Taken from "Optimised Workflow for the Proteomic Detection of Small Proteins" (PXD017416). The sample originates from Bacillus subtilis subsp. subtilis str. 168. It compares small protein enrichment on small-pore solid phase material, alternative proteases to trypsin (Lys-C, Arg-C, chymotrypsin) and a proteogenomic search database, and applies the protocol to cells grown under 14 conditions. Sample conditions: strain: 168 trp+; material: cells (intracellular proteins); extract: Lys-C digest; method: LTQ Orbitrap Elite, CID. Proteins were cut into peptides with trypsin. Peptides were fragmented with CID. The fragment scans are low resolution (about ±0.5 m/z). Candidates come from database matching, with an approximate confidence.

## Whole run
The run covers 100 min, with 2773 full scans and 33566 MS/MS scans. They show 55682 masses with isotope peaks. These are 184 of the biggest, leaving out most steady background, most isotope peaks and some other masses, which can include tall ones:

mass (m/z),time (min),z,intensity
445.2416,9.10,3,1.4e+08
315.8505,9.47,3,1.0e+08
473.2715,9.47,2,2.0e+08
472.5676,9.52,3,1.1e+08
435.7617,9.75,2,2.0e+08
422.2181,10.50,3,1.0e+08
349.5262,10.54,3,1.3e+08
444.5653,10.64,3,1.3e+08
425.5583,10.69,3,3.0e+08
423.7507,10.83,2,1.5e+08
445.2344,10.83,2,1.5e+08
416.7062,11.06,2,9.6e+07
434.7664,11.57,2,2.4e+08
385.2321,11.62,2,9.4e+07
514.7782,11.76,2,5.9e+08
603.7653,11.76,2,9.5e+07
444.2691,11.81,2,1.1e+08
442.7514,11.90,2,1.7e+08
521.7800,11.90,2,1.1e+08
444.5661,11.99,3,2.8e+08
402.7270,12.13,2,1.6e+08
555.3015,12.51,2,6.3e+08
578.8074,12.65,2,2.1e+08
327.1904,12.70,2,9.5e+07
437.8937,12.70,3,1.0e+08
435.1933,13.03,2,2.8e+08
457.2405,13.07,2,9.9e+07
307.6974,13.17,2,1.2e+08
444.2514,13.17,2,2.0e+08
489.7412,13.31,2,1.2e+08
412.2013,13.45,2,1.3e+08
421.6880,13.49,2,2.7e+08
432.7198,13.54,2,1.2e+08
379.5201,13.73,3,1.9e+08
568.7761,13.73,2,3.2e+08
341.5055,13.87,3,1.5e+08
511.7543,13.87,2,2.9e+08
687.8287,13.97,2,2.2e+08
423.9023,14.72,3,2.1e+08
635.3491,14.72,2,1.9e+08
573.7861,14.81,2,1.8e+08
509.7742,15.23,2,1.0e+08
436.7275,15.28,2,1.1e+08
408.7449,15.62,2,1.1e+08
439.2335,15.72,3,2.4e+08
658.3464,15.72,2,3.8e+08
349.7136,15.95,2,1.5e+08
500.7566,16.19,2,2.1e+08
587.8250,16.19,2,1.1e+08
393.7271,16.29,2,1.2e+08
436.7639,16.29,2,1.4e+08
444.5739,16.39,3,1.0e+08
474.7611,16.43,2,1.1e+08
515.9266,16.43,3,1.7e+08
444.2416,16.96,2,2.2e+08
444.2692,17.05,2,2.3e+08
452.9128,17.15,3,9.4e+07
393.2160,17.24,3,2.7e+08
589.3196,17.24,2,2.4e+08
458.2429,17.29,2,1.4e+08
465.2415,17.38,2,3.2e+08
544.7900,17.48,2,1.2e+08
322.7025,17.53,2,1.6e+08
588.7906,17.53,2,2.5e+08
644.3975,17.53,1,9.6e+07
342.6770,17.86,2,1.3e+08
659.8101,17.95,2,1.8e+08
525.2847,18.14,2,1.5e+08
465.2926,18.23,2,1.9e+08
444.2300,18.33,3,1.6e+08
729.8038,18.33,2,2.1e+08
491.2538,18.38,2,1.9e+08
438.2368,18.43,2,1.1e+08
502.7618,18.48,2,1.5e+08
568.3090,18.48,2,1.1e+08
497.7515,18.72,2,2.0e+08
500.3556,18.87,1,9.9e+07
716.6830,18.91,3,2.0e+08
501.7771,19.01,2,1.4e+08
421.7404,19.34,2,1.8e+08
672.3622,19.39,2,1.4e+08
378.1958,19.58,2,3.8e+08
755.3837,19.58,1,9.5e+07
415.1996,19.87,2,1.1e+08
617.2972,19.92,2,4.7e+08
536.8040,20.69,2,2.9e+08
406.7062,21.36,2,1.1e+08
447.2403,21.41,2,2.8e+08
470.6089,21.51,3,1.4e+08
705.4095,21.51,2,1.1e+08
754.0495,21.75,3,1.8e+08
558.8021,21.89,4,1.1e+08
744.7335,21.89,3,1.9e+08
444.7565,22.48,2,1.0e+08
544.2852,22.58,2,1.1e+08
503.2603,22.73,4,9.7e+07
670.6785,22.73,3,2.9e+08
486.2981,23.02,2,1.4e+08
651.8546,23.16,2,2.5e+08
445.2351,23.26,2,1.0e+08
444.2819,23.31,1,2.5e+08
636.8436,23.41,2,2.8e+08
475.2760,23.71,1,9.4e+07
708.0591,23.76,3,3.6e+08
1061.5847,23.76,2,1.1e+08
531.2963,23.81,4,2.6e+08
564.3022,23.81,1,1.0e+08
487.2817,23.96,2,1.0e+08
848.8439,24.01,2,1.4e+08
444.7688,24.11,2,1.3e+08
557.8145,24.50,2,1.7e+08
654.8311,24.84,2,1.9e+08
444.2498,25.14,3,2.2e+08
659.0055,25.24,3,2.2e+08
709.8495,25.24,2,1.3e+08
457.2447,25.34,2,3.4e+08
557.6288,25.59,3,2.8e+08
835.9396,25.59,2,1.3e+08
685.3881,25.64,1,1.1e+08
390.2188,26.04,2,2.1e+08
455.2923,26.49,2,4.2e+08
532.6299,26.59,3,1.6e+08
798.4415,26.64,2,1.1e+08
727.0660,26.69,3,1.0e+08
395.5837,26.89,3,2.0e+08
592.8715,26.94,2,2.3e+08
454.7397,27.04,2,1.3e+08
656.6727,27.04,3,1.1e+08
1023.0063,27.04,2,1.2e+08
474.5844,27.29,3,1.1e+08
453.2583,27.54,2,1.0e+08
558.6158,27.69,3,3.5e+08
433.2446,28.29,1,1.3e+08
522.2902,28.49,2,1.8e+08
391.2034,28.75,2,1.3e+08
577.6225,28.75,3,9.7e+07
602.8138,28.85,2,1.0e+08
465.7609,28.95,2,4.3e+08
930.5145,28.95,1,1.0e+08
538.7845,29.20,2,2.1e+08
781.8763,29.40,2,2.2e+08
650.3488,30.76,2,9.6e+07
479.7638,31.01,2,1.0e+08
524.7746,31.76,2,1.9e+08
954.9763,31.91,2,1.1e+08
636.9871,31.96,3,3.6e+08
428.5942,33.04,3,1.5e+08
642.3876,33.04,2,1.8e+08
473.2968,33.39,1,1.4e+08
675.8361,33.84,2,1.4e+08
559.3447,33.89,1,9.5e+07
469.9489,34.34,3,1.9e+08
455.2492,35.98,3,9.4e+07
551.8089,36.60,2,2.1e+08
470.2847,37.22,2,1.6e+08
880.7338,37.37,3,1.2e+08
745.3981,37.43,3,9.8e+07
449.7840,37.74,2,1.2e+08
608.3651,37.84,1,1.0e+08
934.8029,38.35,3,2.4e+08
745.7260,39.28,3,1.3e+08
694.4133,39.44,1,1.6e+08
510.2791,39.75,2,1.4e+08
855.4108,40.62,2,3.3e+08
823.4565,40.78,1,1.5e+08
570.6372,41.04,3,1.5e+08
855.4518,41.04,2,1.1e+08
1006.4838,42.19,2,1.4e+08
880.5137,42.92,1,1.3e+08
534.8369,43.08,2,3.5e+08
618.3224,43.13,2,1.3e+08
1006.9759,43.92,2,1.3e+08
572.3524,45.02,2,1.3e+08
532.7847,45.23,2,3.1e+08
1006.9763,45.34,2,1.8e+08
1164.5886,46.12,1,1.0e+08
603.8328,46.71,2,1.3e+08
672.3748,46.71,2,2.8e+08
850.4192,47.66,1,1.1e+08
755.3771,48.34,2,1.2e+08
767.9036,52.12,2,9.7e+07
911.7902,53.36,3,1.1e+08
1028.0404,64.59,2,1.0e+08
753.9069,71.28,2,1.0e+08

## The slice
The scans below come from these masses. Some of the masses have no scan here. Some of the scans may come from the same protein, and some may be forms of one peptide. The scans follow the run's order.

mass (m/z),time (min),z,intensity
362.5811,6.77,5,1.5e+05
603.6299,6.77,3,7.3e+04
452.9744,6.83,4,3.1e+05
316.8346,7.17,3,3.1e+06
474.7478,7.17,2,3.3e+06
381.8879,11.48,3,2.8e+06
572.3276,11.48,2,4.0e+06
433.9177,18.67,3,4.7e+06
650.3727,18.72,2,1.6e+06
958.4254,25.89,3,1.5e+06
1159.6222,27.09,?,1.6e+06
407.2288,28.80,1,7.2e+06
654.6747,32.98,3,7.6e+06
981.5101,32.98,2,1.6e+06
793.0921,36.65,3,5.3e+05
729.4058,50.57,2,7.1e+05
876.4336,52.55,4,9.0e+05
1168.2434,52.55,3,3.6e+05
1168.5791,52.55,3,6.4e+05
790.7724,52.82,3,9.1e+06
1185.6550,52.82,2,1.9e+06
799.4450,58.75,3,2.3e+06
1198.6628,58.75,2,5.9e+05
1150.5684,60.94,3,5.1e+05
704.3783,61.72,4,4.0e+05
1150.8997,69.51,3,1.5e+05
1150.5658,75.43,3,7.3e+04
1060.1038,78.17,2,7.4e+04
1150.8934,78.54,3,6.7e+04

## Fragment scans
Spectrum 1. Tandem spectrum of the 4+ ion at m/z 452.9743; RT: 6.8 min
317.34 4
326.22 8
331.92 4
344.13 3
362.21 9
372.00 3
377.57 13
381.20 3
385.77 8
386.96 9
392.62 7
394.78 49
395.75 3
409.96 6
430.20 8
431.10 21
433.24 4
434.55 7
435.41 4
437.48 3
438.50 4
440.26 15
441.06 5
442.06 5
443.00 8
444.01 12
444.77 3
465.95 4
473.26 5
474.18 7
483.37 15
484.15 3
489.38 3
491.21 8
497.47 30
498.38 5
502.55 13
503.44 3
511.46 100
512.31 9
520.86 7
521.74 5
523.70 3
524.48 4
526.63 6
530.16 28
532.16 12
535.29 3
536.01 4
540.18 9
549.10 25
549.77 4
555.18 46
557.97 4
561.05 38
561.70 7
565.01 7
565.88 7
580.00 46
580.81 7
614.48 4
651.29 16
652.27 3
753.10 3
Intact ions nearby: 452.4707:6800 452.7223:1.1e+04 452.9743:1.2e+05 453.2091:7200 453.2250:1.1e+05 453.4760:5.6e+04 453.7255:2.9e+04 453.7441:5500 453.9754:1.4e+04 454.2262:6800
Candidate: VVNRRVC(cam)HHC(cam)EGTGK, 99%
Source protein: Chaperone protein DnaJ (dnaJ, P17631)
Peak identities: 362.21 [y4], 394.78 [y7²⁺], 483.37 [b11³⁺], 491.21 [y5], 502.55 [b8-H2O²⁺ or b12³⁺], 511.46 [b8²⁺], 555.18 [b14³⁺], 580.00 [b9²⁺], 651.29 [y6], 652.27 [y6 M+1]

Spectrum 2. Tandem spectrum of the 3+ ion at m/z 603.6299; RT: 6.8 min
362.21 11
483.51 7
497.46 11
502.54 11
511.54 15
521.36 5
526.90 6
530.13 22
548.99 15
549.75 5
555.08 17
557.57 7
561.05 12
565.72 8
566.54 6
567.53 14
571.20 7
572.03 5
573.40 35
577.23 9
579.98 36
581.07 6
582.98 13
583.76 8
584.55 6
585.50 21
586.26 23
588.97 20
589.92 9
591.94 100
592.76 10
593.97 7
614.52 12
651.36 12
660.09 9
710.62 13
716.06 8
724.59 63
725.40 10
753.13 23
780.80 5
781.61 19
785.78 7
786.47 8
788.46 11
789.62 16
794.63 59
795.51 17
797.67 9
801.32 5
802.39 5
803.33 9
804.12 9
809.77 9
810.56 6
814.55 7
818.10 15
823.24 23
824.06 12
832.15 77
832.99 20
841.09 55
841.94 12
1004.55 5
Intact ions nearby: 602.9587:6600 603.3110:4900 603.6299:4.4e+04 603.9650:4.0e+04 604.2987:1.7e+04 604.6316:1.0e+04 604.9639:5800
Same neutral mass as scan 1, at another charge and at about the same time. Shared peaks include that scan's b8²⁺, b9²⁺, y4 and y6.
Candidate: VVNRRVC(cam)HHC(cam)EGTGK, 99%
Source protein: Chaperone protein DnaJ (dnaJ, P17631)
Peak identities: 362.21 [y4], 502.54 [b8-H2O²⁺ or b12³⁺], 511.54 [b8²⁺], 579.98 [b9²⁺], 651.36 [y6], 660.09 [b10²⁺], 724.59 [b11²⁺ or b6], 753.13 [b12²⁺], 788.46 [y7], 794.63 [b13-H2O²⁺], 803.33 [b13²⁺], 832.15 [b14²⁺], 1004.55 [b8-NH3]

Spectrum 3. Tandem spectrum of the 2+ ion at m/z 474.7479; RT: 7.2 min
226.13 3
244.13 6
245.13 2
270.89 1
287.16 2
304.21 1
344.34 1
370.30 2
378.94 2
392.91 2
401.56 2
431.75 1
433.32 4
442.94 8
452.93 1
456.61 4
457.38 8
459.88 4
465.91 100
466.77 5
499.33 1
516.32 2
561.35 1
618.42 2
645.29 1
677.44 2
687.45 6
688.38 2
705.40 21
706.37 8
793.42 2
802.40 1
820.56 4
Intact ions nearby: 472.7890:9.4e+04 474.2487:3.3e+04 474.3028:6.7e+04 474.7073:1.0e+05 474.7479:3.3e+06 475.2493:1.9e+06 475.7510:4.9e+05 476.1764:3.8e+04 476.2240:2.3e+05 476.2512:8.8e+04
Candidate: FREQGSPK, 99%
Source protein: Ribosome hibernation promotion factor (yvyD, P28368)
Peak identities: 226.13 [y2-H2O], 244.13 [y2], 287.16 [b2-NH3], 433.32 [b3], 465.91 [p-H2O²⁺], 561.35 [b4], 677.44 [a6], 687.45 [b6-H2O], 705.40 [b6], 706.37 [b6 M+1], 802.40 [b7]

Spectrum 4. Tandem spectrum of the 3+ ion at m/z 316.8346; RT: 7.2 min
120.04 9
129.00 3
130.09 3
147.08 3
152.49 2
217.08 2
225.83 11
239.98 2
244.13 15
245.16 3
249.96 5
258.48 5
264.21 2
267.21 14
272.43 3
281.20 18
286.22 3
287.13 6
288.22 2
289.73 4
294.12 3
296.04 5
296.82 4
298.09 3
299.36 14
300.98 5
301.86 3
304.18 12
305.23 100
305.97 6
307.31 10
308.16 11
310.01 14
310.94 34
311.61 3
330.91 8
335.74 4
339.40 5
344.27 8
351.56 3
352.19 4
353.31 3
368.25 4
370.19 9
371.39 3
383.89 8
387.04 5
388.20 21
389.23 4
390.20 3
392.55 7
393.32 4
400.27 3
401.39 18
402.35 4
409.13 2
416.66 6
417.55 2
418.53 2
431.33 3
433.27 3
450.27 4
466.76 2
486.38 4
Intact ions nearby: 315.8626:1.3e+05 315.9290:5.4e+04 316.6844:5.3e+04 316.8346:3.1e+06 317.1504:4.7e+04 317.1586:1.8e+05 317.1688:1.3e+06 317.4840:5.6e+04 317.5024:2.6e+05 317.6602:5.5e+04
Candidate: FREQGSPK, 99%
Source protein: Ribosome hibernation promotion factor (yvyD, P28368)
Peak identities: 120.04 [immonium F], 147.08 [y1], 244.13 [y2], 281.20 [b4²⁺], 304.18 [b2], 310.01 [b5²⁺], 310.94 [p-H2O³⁺], 344.27 [b6-H2O²⁺], 388.20 [y4], 389.23 [y4 M+1], 401.39 [y7²⁺], 433.27 [b3]

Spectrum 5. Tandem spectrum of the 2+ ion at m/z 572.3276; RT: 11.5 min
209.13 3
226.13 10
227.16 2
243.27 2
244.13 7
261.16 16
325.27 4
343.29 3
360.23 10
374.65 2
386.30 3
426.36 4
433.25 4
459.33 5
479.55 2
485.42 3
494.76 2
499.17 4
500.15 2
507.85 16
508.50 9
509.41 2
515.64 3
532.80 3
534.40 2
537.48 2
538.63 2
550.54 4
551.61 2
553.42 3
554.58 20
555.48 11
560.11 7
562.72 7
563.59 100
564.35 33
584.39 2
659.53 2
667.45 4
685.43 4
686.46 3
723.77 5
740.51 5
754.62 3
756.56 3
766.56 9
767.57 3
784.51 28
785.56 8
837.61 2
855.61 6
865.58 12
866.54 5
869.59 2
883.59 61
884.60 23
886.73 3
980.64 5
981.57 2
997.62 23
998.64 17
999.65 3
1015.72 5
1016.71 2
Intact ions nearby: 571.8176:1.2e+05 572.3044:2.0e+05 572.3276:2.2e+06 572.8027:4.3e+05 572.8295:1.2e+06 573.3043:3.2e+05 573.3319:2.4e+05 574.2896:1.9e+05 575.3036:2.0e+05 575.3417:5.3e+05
Candidate: EQARVTVVNK, 99%
Source protein: NADH dehydrogenase-like protein YjlD (yjlD, P80861)
Peak identities: 243.27 [y2-H2O], 244.13 [y2-NH3], 261.16 [y2], 360.23 [y3], 459.33 [y4], 485.42 [b4], 507.85 [y9²⁺], 563.59 [p-H2O²⁺], 584.39 [b5], 659.53 [y6], 667.45 [b6-H2O], 685.43 [b6], 766.56 [b7-H2O], 784.51 [b7], 785.56 [b7 M+1], 865.58 [b8-H2O], 869.59 [y8-NH3], 883.59 [b8], 884.60 [b8 M+1], 980.64 [b9-NH3], 981.57 [b9-NH3 M+1], 997.62 [b9], 998.64 [b9 M+1]

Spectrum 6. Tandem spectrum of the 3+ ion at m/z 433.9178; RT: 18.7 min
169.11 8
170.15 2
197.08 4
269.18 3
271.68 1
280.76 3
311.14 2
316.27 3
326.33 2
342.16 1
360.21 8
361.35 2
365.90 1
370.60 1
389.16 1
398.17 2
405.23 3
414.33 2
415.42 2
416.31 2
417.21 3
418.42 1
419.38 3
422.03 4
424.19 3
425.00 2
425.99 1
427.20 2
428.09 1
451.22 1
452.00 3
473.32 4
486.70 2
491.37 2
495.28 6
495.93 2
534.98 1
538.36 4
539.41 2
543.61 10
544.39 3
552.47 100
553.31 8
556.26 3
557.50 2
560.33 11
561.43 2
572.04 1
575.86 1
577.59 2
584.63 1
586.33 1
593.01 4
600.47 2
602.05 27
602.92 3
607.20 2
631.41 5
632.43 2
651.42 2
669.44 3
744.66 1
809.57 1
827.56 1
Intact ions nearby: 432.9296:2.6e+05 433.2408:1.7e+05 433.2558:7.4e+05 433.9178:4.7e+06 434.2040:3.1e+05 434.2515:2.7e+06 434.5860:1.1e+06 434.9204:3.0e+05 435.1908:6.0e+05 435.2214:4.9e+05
Candidate: PVNSGTLASLGRK, 99%
Source protein: NADH dehydrogenase-like protein YjlD (yjlD, P80861)
Peak identities: 169.11 [a2], 197.08 [b2], 316.27 [y6²⁺], 360.21 [y3], 361.35 [y3 M+1], 473.32 [y4], 495.28 [y10²⁺], 543.61 [y11-H2O²⁺ or y11-NH3²⁺], 552.47 [y11²⁺], 556.26 [b6], 560.33 [y5], 561.43 [y5 M+1], 602.05 [y12²⁺], 631.41 [y6], 632.43 [y6 M+1], 669.44 [b7]

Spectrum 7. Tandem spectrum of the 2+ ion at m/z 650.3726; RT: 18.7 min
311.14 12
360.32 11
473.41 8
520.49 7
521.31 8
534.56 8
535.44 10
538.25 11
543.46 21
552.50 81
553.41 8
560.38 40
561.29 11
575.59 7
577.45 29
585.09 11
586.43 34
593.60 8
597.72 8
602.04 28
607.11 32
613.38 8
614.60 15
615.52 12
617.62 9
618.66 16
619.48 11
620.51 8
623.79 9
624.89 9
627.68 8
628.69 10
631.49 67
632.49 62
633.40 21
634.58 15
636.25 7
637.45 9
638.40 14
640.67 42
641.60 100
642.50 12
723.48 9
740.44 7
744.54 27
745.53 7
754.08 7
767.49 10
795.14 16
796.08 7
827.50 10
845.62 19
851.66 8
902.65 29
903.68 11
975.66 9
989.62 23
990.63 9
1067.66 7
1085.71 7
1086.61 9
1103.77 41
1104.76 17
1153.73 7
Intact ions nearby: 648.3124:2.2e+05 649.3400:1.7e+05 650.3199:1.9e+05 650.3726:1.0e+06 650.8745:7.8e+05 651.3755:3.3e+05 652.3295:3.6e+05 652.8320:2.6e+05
The same neutral mass as scan 6, in a different charge state and at about the same time. Recurring here: that scan's y3, y4, y5, y6, y11²⁺ and y12²⁺.
Candidate: PVNSGTLASLGRK, 99%
Source protein: NADH dehydrogenase-like protein YjlD (yjlD, P80861)
Peak identities: 311.14 [b3], 360.32 [y3], 473.41 [y4], 538.25 [b6-H2O], 543.46 [y5-NH3 or y11-H2O²⁺], 552.50 [y11²⁺], 560.38 [y5], 561.29 [y5 M+1], 602.04 [y12²⁺], 631.49 [y6], 641.60 [p-H2O²⁺], 723.48 [b8-NH3], 740.44 [b8], 744.54 [y7], 745.53 [y7 M+1], 827.50 [b9], 845.62 [y8], 902.65 [y9], 903.68 [y9 M+1], 989.62 [y10], 990.63 [y10 M+1], 1085.71 [y11-H2O], 1103.77 [y11], 1104.76 [y11 M+1], 1153.73 [b12]

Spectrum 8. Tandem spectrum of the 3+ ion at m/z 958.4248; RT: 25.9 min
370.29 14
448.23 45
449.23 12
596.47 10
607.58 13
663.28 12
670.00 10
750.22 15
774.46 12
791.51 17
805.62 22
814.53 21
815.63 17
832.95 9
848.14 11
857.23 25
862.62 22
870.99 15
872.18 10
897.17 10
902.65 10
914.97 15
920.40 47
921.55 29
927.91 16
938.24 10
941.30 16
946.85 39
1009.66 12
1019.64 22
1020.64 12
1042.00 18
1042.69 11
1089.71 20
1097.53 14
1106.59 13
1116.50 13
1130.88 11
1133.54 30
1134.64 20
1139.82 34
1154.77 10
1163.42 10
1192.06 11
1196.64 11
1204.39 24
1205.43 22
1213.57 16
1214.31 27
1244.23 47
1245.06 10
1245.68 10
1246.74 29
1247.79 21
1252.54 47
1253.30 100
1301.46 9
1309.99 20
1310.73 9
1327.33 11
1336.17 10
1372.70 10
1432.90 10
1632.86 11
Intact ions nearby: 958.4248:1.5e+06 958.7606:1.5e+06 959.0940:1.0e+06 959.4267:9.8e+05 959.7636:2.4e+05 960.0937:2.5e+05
Candidate: PGTNPETC(cam)SHC(cam)GGSGQLNVEQNTPFGK, 99%
Source protein: Chaperone protein DnaJ (dnaJ, P17631)
Peak identities: 370.29 [b4], 448.23 [y4], 663.28 [y6], 750.22 [b15²⁺], 774.46 [y7-NH3], 791.51 [y7], 814.53 [b16²⁺], 857.23 [b8], 870.99 [b17²⁺], 897.17 [y17²⁺], 920.40 [y8], 921.55 [y8 M+1], 927.91 [b18²⁺], 1019.64 [y9], 1020.64 [y9 M+1], 1042.00 [b20²⁺], 1116.50 [y10-NH3], 1133.54 [y10], 1134.64 [y10 M+1], 1139.82 [y21²⁺], 1163.42 [b22²⁺], 1204.39 [y22²⁺ or b23-H2O²⁺], 1213.57 [b23²⁺], 1246.74 [y11], 1247.79 [y11 M+1], 1252.54 [y23²⁺], 1309.99 [y24²⁺], 1632.86 [y16]

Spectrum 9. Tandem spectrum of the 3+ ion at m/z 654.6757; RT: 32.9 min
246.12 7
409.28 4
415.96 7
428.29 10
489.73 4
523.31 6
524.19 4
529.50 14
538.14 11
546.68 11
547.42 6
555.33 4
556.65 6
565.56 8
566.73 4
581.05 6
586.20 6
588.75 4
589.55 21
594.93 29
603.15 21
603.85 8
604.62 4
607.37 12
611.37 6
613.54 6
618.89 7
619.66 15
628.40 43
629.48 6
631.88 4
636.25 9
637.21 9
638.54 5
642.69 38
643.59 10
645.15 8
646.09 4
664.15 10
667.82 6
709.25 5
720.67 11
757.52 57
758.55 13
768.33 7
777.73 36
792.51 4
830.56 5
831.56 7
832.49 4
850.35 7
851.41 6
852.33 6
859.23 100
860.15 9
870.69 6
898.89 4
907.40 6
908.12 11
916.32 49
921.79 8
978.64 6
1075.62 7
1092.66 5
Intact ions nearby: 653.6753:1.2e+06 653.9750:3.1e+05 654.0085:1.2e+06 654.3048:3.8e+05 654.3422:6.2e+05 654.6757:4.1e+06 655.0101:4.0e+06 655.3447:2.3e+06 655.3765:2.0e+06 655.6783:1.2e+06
Candidate: MNYNIRGENIEVTPALK, 99%
Source protein: Ribosome hibernation promotion factor (yvyD, P28368)
Peak identities: 246.12 [b2], 409.28 [b3], 428.29 [y4], 489.73 [b8²⁺], 523.31 [b4], 529.50 [y5], 538.14 [b9-H2O²⁺ or b9-NH3²⁺], 546.68 [b9²⁺], 603.15 [b10²⁺], 628.40 [y6], 629.48 [y6 M+1], 636.25 [b5], 664.15 [y12²⁺], 667.82 [b11²⁺], 720.67 [y13²⁺], 757.52 [y7], 758.55 [y7 M+1], 777.73 [y14²⁺], 792.51 [b6], 859.23 [y15²⁺], 916.32 [y16²⁺]

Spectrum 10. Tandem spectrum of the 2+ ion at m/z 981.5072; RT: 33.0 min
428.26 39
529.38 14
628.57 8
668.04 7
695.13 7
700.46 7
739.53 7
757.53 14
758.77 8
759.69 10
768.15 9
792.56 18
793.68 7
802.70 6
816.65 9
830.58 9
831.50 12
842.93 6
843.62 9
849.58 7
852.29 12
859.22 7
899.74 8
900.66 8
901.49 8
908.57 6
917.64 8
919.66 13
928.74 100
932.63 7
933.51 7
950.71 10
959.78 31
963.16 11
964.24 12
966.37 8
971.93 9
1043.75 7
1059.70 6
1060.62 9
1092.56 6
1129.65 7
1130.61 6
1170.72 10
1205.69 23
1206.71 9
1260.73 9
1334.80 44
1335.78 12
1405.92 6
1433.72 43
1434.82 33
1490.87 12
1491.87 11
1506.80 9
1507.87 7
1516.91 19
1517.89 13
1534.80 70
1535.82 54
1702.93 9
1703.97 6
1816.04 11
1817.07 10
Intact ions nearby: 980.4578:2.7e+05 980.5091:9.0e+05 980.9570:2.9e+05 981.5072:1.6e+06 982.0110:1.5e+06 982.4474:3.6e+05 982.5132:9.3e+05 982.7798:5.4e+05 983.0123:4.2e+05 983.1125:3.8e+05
The same neutral mass as scan 9, in a different charge state and at about the same time. The peaks in common include that scan's b6, b11²⁺, y4, y5, y6, y7 and y15²⁺.
Candidate: MNYNIRGENIEVTPALK, 99%
Source protein: Ribosome hibernation promotion factor (yvyD, P28368)
Peak identities: 428.26 [y4], 529.38 [y5], 628.57 [y6], 668.04 [b11²⁺], 739.53 [y7-H2O], 757.53 [y7], 768.15 [b13²⁺], 792.56 [b6], 793.68 [b6 M+1], 816.65 [b14²⁺], 831.50 [b7-H2O], 849.58 [b7], 852.29 [b15²⁺], 859.22 [y15²⁺], 908.57 [b16²⁺], 1092.56 [b9], 1170.72 [y11], 1205.69 [b10], 1206.71 [b10 M+1], 1334.80 [b11], 1335.78 [b11 M+1], 1433.72 [b12], 1434.82 [b12 M+1], 1506.80 [a13], 1534.80 [b13], 1535.82 [b13 M+1], 1702.93 [b15], 1703.97 [b15 M+1], 1816.04 [b16], 1817.07 [b16 M+1]

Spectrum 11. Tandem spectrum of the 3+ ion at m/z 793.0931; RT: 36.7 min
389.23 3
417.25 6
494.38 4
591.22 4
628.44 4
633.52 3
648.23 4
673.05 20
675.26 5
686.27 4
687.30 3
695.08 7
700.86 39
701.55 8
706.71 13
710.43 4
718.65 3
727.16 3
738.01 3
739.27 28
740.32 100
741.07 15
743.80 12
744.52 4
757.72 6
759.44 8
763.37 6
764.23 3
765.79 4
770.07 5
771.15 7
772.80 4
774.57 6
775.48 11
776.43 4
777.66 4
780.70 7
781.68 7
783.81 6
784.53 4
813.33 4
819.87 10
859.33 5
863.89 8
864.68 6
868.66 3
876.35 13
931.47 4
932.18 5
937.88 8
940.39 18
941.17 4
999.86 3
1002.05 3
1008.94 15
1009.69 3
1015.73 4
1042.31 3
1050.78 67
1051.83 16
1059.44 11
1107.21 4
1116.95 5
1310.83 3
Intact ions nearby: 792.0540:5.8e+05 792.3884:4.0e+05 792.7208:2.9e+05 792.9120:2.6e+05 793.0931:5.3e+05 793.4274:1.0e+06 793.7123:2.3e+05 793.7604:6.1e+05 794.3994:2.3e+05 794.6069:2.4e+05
Candidate: YPTHQIITELHRLAAGNVSEK, 99%
Source protein: NADH dehydrogenase-like protein YjlD (yjlD, P80861)
Peak identities: 673.05 [y18³⁺], 706.71 [y19³⁺], 740.32 [b6], 775.48 [y8], 776.43 [y8 M+1], 819.87 [y15²⁺], 863.89 [b15-H2O²⁺], 876.35 [y16²⁺], 940.39 [y17²⁺], 1008.94 [y18²⁺], 1059.44 [y19²⁺]

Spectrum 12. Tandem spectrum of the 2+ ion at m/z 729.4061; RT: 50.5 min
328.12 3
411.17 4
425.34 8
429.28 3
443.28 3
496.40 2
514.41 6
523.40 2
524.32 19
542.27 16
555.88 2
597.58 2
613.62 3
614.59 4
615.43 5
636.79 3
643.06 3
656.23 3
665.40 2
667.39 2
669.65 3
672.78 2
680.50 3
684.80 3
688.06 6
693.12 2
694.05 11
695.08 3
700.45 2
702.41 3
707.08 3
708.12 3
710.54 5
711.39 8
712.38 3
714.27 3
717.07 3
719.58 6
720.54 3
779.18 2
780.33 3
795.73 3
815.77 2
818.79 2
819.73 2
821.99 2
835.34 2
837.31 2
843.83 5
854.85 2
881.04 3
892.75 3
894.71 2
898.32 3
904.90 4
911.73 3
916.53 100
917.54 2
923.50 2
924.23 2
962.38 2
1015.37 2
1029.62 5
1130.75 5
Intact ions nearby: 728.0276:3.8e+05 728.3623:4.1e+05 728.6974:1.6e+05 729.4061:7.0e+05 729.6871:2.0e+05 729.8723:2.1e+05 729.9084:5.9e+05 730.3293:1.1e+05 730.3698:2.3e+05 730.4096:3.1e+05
Candidate: VEVTIPMTDLALR, 99%
Source protein: Ribosome hibernation promotion factor (yvyD, P28368)
Peak identities: 328.12 [b3], 411.17 [b4-H2O], 429.28 [b4], 514.41 [a5], 524.32 [b5-H2O], 542.27 [b5], 916.53 [y8], 917.54 [y8 M+1], 1029.62 [y9], 1130.75 [y10]

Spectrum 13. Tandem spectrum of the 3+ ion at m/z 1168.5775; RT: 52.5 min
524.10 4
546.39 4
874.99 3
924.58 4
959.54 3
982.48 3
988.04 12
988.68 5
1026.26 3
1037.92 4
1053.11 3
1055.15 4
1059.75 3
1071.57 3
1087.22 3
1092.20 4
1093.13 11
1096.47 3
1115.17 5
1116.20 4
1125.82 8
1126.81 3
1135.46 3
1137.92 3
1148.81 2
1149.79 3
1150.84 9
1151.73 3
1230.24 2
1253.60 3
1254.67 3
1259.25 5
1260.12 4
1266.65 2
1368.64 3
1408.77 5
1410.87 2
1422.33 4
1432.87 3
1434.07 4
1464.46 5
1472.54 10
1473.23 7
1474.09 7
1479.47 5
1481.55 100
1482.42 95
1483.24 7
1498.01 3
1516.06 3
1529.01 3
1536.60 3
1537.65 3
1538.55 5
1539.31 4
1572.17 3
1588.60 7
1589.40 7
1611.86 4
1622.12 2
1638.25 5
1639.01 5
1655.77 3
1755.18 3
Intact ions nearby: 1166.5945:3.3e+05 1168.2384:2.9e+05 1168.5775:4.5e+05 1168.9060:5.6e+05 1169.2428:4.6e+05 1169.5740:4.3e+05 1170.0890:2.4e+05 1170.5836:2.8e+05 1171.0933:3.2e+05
Candidate: VEVTIPMTDLALRSEVHNEDMYNAIDLATNK isolated at M+1, 80%; VEVTIPMTDLALRSEVHN(deam)EDMYNAIDLATNK, 5%
Source protein: Ribosome hibernation promotion factor (yvyD, P28368)
Peak identities for the first candidate: 546.39 [y5], 874.99 [y15²⁺], 924.58 [y16²⁺], 959.54 [y9], 988.04 [y26³⁺], 1253.60 [y11], 1254.67 [y11 M+1], 1259.25 [y22²⁺], 1368.64 [y12], 1432.87 [y25²⁺], 1472.54 [y26-H2O²⁺], 1481.55 [y26²⁺], 1611.86 [y14], 1655.77 [b15]

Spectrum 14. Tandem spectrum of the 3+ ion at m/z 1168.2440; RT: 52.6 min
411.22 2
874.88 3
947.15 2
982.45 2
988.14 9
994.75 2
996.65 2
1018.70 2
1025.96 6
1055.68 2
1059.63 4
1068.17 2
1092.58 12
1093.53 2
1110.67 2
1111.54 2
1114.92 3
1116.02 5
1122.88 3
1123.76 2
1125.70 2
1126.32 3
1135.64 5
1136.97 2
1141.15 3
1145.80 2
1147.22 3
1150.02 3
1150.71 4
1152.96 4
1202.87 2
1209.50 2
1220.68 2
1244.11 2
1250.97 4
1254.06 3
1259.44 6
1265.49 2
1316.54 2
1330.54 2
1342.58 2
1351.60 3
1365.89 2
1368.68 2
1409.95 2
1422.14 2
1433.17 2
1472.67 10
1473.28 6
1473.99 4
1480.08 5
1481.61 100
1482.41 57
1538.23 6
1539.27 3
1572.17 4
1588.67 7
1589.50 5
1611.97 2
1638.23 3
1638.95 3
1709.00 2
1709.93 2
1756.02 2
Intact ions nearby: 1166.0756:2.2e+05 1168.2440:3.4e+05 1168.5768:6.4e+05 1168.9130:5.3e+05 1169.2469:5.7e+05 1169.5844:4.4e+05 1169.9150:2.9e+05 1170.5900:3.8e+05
Candidate: VEVTIPMTDLALRSEVHNEDMYNAIDLATNK, 99%
Source protein: Ribosome hibernation promotion factor (yvyD, P28368)
Peak identities: 874.88 [y15²⁺], 988.14 [y26³⁺], 1092.58 [y29³⁺], 1202.87 [y21²⁺], 1259.44 [y22²⁺], 1351.60 [y12-NH3], 1368.68 [y12], 1472.67 [y26-NH3²⁺ or y26-H2O²⁺], 1481.61 [y26²⁺]

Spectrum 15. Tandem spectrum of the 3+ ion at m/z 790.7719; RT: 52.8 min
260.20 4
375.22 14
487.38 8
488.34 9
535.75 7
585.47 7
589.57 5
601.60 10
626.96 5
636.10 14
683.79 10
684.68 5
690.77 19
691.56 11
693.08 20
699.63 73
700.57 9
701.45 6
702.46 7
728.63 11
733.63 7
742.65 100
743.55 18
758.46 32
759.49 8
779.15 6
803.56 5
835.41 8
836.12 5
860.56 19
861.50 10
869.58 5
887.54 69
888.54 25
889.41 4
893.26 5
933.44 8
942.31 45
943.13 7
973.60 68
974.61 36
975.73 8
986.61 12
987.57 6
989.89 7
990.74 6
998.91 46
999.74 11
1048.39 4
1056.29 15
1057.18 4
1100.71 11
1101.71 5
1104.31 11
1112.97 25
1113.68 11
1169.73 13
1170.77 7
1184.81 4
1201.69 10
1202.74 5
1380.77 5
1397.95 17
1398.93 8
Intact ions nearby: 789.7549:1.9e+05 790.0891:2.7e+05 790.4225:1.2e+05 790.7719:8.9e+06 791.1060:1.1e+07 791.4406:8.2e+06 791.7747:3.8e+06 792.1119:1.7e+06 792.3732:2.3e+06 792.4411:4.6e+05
Candidate: RGVEFLTGLPVTNVEGNVIDLK, 99%
Source protein: NADH dehydrogenase-like protein YjlD (yjlD, P80861)
Peak identities: 260.20 [y2], 375.22 [y3], 487.38 [b9²⁺], 488.34 [y4], 585.47 [b11²⁺], 601.60 [y11²⁺], 626.96 [b12-H2O²⁺], 636.10 [b12²⁺], 693.08 [b13²⁺], 699.63 [y13²⁺], 702.46 [b6], 733.63 [b14-H2O²⁺], 742.65 [b14²⁺], 758.46 [y7], 759.49 [y7 M+1], 803.56 [b7], 860.56 [b8], 861.50 [b8 M+1], 869.58 [y8-H2O], 887.54 [y8], 888.54 [y8 M+1], 942.31 [b18²⁺], 973.60 [b9], 974.61 [b9 M+1], 986.61 [y9], 987.57 [y9 M+1], 998.91 [b19²⁺], 1056.29 [b20²⁺], 1100.71 [y10], 1101.71 [y10 M+1], 1112.97 [b21²⁺], 1169.73 [b11], 1170.77 [b11 M+1], 1201.69 [y11], 1202.74 [y11 M+1], 1380.77 [y13-NH3], 1397.95 [y13], 1398.93 [y13 M+1]

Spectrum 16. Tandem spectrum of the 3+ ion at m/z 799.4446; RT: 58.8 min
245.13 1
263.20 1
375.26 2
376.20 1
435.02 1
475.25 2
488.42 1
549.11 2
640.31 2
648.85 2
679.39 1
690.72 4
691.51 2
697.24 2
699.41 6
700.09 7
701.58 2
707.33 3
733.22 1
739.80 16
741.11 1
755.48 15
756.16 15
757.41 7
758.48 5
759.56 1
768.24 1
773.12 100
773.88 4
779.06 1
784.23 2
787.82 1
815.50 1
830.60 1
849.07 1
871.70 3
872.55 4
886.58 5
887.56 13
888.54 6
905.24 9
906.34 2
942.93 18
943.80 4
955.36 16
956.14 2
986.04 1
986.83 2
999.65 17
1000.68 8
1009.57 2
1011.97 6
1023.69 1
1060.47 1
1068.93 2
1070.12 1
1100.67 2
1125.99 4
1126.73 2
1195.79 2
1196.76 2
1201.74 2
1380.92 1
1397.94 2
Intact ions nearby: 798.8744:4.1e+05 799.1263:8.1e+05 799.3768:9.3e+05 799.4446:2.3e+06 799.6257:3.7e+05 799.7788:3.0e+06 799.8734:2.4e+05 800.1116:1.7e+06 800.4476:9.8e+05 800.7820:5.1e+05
Compared with scan 15, this peptide measures about 26.02 Da heavier. The peaks in common include scan 15's y3, y8, y11, y13 and y13²⁺. Moved by the same mass, divided by the ion's charge: that scan's b8 to 886.58, b9 to 999.65, b11 to 1195.79, b14²⁺ to 755.48, b18²⁺ to 955.36.
Candidate: (+26)-RGVEFLTGLPVTNVEGNVIDLK, 70%
Source protein: NADH dehydrogenase-like protein YjlD (yjlD, P80861), if the peptide is right
Peak identities: 375.26 [y3], 699.41 [y13²⁺], 755.48 [b14²⁺], 756.16 [y14²⁺], 886.58 [b8], 887.56 [y8], 888.54 [y8 M+1], 905.24 [b17²⁺], 955.36 [b18²⁺], 999.65 [b9], 1000.68 [b9 M+1], 1195.79 [b11], 1196.76 [b11 M+1], 1201.74 [y11], 1397.94 [y13]

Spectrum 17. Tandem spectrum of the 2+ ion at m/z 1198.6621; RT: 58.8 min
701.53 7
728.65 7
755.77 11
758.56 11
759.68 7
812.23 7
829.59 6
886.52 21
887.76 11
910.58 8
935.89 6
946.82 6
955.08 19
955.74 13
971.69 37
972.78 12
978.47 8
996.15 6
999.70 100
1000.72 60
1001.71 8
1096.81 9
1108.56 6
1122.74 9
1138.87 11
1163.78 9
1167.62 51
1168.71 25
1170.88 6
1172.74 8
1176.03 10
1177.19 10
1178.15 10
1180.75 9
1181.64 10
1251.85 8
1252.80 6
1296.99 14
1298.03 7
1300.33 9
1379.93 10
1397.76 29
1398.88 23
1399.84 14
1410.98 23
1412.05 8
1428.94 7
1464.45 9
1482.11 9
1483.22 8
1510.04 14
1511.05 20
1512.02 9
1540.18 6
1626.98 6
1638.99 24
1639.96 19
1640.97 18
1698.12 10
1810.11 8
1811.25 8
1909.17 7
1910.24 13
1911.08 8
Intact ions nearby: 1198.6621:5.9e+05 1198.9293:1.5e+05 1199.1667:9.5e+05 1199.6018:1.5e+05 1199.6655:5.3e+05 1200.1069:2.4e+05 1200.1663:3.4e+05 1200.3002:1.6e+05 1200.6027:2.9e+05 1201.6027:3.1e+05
Against scan 15, this peptide measures about 26.02 Da heavier. The peaks in common include that scan's y7 and y13. Moved by the same mass: scan 15's b6 to 728.65, b7 to 829.59, b8 to 886.52, b9 to 999.70.
Candidate: (+26)-RGVEFLTGLPVTNVEGNVIDLK, 65%
Source protein: NADH dehydrogenase-like protein YjlD (yjlD, P80861), if the peptide is right
Peak identities: 701.53 [y6], 728.65 [b6], 758.56 [y7], 759.68 [y7 M+1], 829.59 [b7], 886.52 [b8], 971.69 [a9], 999.70 [b9], 1000.72 [b9 M+1], 1096.81 [b10], 1296.99 [b12], 1298.03 [b12 M+1], 1379.93 [y13-H2O], 1397.76 [y13], 1398.88 [y13 M+1], 1410.98 [b13], 1412.05 [b13 M+1], 1510.04 [b14], 1511.05 [y14], 1512.02 [y14 M+1], 1638.99 [b15], 1639.96 [b15 M+1], 1810.11 [b17], 1811.25 [b17 M+1], 1909.17 [b18]

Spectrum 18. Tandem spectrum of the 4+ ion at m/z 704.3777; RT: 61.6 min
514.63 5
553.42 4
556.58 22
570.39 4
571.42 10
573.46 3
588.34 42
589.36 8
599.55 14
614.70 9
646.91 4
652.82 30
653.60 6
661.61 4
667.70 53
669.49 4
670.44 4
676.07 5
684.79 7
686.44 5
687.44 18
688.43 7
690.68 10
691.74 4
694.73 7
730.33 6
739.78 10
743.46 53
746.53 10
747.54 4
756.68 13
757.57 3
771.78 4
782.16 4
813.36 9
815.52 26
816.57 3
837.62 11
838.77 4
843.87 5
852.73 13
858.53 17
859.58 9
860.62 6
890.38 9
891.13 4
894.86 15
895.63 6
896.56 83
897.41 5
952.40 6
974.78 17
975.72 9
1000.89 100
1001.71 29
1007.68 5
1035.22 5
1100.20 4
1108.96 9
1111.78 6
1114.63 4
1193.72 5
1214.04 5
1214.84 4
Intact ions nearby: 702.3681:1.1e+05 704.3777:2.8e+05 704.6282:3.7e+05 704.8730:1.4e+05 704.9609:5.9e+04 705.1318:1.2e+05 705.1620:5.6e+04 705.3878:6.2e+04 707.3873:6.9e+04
Candidate: KNETDVKPDYIISSLHDLFPILEK, 99%
Source protein: Phosphoserine phosphatase (serB, P94512)
Peak identities: 556.58 [y9²⁺], 570.39 [b5-H2O], 571.42 [b5-NH3], 588.34 [b5], 589.36 [b5 M+1], 599.55 [y5], 614.70 [b16³⁺], 652.82 [b17³⁺ or b11²⁺], 667.70 [y17³⁺], 669.49 [b6-H2O], 687.44 [b6], 688.43 [b6 M+1], 739.78 [b19³⁺], 743.46 [y19³⁺ or b13-H2O²⁺], 746.53 [y6], 756.68 [y13²⁺], 813.36 [y14²⁺], 815.52 [b7], 816.57 [b7 M+1], 852.73 [b15²⁺], 858.53 [y22³⁺], 859.58 [y7], 860.62 [y7 M+1], 890.38 [b23³⁺ or y23-H2O³⁺], 894.86 [y15²⁺], 896.56 [y23³⁺], 974.78 [y8], 975.72 [y8 M+1], 1000.89 [y17²⁺], 1035.22 [b18²⁺], 1108.96 [b19²⁺], 1111.78 [y9]

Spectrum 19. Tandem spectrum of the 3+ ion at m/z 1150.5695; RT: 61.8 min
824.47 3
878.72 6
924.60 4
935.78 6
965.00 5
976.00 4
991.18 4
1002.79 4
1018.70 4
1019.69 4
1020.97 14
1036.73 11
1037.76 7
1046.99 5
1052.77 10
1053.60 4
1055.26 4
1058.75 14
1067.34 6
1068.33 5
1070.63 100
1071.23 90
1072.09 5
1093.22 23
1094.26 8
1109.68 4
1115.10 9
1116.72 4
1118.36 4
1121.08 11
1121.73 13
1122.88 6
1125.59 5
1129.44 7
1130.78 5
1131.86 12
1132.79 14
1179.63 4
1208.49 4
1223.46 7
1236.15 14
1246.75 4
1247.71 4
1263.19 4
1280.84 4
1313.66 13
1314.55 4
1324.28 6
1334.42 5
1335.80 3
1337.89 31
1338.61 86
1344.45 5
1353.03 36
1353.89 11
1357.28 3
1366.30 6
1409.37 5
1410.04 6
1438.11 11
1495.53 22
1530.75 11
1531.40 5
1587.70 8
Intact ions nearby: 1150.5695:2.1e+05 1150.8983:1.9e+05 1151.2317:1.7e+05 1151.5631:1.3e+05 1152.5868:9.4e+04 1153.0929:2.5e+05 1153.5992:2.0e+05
Candidate: YLLAN(deam)GLGSDTDIAVQDDIEEEESLDIVRQK, 55%; YLLANGLGSDTDIAVQDDIEEEESLDIVRQK isolated at M+1, 15%; YLLANGLGSDTDIAVQ(deam)DDIEEEESLDIVRQK, 10%
Source protein: Ribosome hibernation promotion factor (yvyD, P28368), if the peptide is right
Peak identities for the first candidate: 1020.97 [y28³⁺], 1052.77 [y29-H2O³⁺ or b20²⁺], 1058.75 [y18²⁺ or y29³⁺], 1070.63 [y9-NH3], 1115.10 [y19²⁺], 1324.28 [y23²⁺], 1337.89 [b25-H2O²⁺], 1353.03 [y24²⁺], 1409.37 [y25²⁺], 1438.11 [y26²⁺], 1495.53 [y27²⁺], 1530.75 [y28²⁺], 1587.70 [y13 or y29²⁺]

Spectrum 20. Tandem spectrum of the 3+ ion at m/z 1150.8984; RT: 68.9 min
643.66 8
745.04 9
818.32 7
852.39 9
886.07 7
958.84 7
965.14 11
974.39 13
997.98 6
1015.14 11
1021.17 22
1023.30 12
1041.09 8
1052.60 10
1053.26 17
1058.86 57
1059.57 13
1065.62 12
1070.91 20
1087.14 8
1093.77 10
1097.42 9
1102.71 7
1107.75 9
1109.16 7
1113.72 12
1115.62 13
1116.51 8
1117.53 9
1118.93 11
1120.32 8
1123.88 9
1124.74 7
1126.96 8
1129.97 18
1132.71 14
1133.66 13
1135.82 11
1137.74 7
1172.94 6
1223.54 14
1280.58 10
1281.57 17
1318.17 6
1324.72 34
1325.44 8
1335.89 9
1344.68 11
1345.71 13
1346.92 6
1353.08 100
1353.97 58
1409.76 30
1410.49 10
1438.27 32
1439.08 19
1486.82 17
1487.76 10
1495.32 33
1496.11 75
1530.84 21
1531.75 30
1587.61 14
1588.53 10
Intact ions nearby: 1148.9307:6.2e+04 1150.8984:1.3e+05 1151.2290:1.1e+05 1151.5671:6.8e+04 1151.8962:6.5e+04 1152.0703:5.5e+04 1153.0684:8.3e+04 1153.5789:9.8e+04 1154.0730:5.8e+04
Candidate: YLLANGLGSDTDIAVQ(deam)DDIEEEESLDIVRQK isolated at M+1, 85%
Source protein: Ribosome hibernation promotion factor (yvyD, P28368)
Peak identities: 965.14 [y16-H2O²⁺], 974.39 [y16²⁺], 1021.17 [y28³⁺], 1053.26 [b20²⁺], 1058.86 [y29³⁺ or y18²⁺], 1115.62 [y19²⁺], 1117.53 [b21²⁺], 1223.54 [y21²⁺], 1324.72 [y23²⁺], 1345.71 [y11], 1353.08 [y24²⁺], 1409.76 [y25²⁺], 1438.27 [y26²⁺], 1495.32 [y27²⁺], 1530.84 [y28²⁺], 1587.61 [y29²⁺ or y13]

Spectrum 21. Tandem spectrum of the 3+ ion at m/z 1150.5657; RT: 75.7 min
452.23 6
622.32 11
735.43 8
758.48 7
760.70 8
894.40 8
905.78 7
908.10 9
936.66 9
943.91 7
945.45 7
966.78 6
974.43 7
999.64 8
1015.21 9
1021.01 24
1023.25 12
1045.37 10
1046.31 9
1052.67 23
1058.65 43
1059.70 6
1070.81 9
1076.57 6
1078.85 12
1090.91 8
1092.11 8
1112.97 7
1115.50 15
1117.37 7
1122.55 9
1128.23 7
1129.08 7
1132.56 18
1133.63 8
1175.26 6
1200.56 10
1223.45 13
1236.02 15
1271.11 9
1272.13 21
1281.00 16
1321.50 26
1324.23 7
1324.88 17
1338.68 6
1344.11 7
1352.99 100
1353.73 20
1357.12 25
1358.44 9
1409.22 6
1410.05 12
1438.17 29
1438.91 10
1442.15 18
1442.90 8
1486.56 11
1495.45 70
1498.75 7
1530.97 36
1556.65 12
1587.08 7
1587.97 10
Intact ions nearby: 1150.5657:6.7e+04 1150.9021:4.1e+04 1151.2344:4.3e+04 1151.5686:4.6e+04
Candidate: YLLANGLGSDTDIAVQ(deam)DDIEEEESLDIVRQK, 50%; YLLANGLGSDTDIAVQDDIEEEESLDIVRQ(deam)K, 20%; YLLAN(deam)GLGSDTDIAVQDDIEEEESLDIVRQK, 10%
Too few site-determining ions to place the modification firmly.
Source protein: Ribosome hibernation promotion factor (yvyD, P28368)
Peak identities for the first candidate: 758.48 [y6], 1021.01 [y28³⁺], 1058.65 [y29³⁺], 1115.50 [y19²⁺], 1117.37 [b21²⁺], 1223.45 [y21²⁺], 1272.13 [y22-H2O²⁺], 1281.00 [y22²⁺ or b24-H2O²⁺], 1324.88 [y23²⁺], 1344.11 [y24-H2O²⁺], 1352.99 [y24²⁺], 1410.05 [y25²⁺], 1438.17 [y26²⁺], 1495.45 [y27²⁺], 1530.97 [y28²⁺], 1587.97 [y13]

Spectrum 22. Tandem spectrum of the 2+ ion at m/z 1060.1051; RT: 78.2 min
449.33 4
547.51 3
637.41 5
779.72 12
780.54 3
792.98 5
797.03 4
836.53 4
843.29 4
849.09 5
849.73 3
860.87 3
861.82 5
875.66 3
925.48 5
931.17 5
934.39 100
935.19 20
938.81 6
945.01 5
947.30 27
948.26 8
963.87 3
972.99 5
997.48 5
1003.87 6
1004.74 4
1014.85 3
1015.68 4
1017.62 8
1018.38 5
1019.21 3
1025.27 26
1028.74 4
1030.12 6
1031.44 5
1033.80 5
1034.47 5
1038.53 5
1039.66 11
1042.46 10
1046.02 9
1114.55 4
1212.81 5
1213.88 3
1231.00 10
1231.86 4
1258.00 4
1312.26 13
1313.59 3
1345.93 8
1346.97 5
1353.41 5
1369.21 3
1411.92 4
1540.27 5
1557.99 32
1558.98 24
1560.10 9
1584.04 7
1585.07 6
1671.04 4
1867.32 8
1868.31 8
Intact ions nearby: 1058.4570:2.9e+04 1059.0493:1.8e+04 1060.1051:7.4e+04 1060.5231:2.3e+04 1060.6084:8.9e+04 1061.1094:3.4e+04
Candidate: (+26)-ILPVLPDDLIERATASLEK, 35%
Source protein: NADH dehydrogenase-like protein YjlD (yjlD, P80861), if the peptide is right
Peak identities: 449.33 [b4], 547.51 [y5], 779.72 [y14²⁺], 861.82 [a8], 875.66 [y8], 934.39 [y17²⁺], 1212.81 [y11-H2O], 1231.00 [y11], 1231.86 [y11 M+1], 1345.93 [y12], 1346.97 [y12 M+1], 1557.99 [y14], 1558.98 [y14 M+1], 1671.04 [y15], 1867.32 [y17], 1868.31 [y17 M+1]

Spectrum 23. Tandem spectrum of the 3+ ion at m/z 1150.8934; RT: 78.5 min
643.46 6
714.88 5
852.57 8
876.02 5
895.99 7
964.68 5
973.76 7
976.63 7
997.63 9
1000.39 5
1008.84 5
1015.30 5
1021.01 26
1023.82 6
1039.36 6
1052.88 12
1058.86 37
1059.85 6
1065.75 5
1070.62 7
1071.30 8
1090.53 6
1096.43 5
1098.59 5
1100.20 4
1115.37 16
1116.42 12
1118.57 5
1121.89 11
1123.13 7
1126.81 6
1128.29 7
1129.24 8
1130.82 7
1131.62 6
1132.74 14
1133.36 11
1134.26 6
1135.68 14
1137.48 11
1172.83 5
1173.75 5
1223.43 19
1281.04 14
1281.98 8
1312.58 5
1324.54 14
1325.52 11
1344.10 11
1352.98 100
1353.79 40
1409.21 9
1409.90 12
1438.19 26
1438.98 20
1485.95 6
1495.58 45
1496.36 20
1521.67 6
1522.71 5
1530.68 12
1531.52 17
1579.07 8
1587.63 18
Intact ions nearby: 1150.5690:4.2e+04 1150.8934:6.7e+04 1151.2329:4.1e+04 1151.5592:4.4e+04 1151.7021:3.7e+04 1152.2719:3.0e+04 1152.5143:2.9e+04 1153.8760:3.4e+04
Candidate: YLLAN(deam)GLGSDTDIAVQDDIEEEESLDIVRQ(deam)K, 70%; YLLAN(deam)GLGSDTDIAVQ(deam)DDIEEEESLDIVRQK, 20%
Too few site-determining ions to place the modification firmly.
Source protein: Ribosome hibernation promotion factor (yvyD, P28368)
Peak identities for the first candidate: 852.57 [y14²⁺], 997.63 [y27³⁺], 1023.82 [y17²⁺], 1052.88 [b20²⁺ or y29-H2O³⁺], 1058.86 [y18²⁺ or y29³⁺], 1070.62 [y9-H2O], 1115.37 [y19²⁺], 1223.43 [y21²⁺], 1281.04 [y22²⁺ or b24-H2O²⁺], 1324.54 [y23²⁺], 1344.10 [y24-H2O²⁺], 1352.98 [y24²⁺], 1409.90 [y25²⁺], 1438.19 [y26²⁺], 1495.58 [y27²⁺], 1531.52 [y28²⁺], 1587.63 [y29²⁺]

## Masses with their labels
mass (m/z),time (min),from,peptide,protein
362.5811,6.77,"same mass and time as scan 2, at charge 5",VVNRRVC(cam)HHC(cam)EGTGK,dnaJ
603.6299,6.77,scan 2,VVNRRVC(cam)HHC(cam)EGTGK,dnaJ
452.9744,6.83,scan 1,VVNRRVC(cam)HHC(cam)EGTGK,dnaJ
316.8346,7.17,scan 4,FREQGSPK,yvyD
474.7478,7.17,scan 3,FREQGSPK,yvyD
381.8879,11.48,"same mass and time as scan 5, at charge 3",EQARVTVVNK,yjlD
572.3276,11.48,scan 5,EQARVTVVNK,yjlD
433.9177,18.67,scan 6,PVNSGTLASLGRK,yjlD
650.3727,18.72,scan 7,PVNSGTLASLGRK,yjlD
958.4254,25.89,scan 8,PGTNPETC(cam)SHC(cam)GGSGQLNVEQNTPFGK,dnaJ
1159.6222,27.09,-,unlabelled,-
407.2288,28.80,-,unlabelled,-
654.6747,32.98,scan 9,MNYNIRGENIEVTPALK,yvyD
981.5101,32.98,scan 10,MNYNIRGENIEVTPALK,yvyD
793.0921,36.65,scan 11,YPTHQIITELHRLAAGNVSEK,yjlD
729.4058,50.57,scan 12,VEVTIPMTDLALR,yvyD
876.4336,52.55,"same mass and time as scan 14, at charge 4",VEVTIPMTDLALRSEVHNEDMYNAIDLATNK,yvyD
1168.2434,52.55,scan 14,VEVTIPMTDLALRSEVHNEDMYNAIDLATNK,yvyD
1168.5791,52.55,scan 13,VEVTIPMTDLALRSEVHNEDMYNAIDLATNK isolated at M+1 (modification uncertain),yvyD
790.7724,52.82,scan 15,RGVEFLTGLPVTNVEGNVIDLK,yjlD
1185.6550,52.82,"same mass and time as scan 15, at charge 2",RGVEFLTGLPVTNVEGNVIDLK,yjlD
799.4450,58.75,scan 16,(+26)-RGVEFLTGLPVTNVEGNVIDLK (uncertain),"yjlD, if the peptide is right"
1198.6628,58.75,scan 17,(+26)-RGVEFLTGLPVTNVEGNVIDLK (uncertain),"yjlD, if the peptide is right"
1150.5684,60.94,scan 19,YLLAN(deam)GLGSDTDIAVQDDIEEEESLDIVRQK (uncertain),"yvyD, if the peptide is right"
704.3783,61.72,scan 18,KNETDVKPDYIISSLHDLFPILEK,serB
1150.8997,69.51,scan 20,YLLANGLGSDTDIAVQ(deam)DDIEEEESLDIVRQK isolated at M+1,yvyD
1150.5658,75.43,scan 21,YLLANGLGSDTDIAVQ(deam)DDIEEEESLDIVRQK (site uncertain),yvyD
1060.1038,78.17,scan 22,(+26)-ILPVLPDDLIERATASLEK (only a guess),"yjlD, if the peptide is right"
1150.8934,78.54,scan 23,YLLAN(deam)GLGSDTDIAVQDDIEEEESLDIVRQ(deam)K (site uncertain),yvyD

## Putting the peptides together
- Scans 1, 2 and 8: 2 peptides of Chaperone protein DnaJ (dnaJ, P17631). These scans cover residues 155-196 of its 375 residues.
- Scans 3, 4, 9, 10, 12, 13, 14, 20, 21 and 23: 5 peptides of Ribosome hibernation promotion factor (yvyD, P28368). These scans cover residues 1-17, 53-83 and 99-137 of its 189 residues. Scan 19 may belong here too.
- Scans 5, 6, 7, 11 and 15: 4 peptides of NADH dehydrogenase-like protein YjlD (yjlD, P80861). These scans cover residues 28-58, 221-242 and 339-351 of its 392 residues. Scans 16, 17 and 22 may belong here too.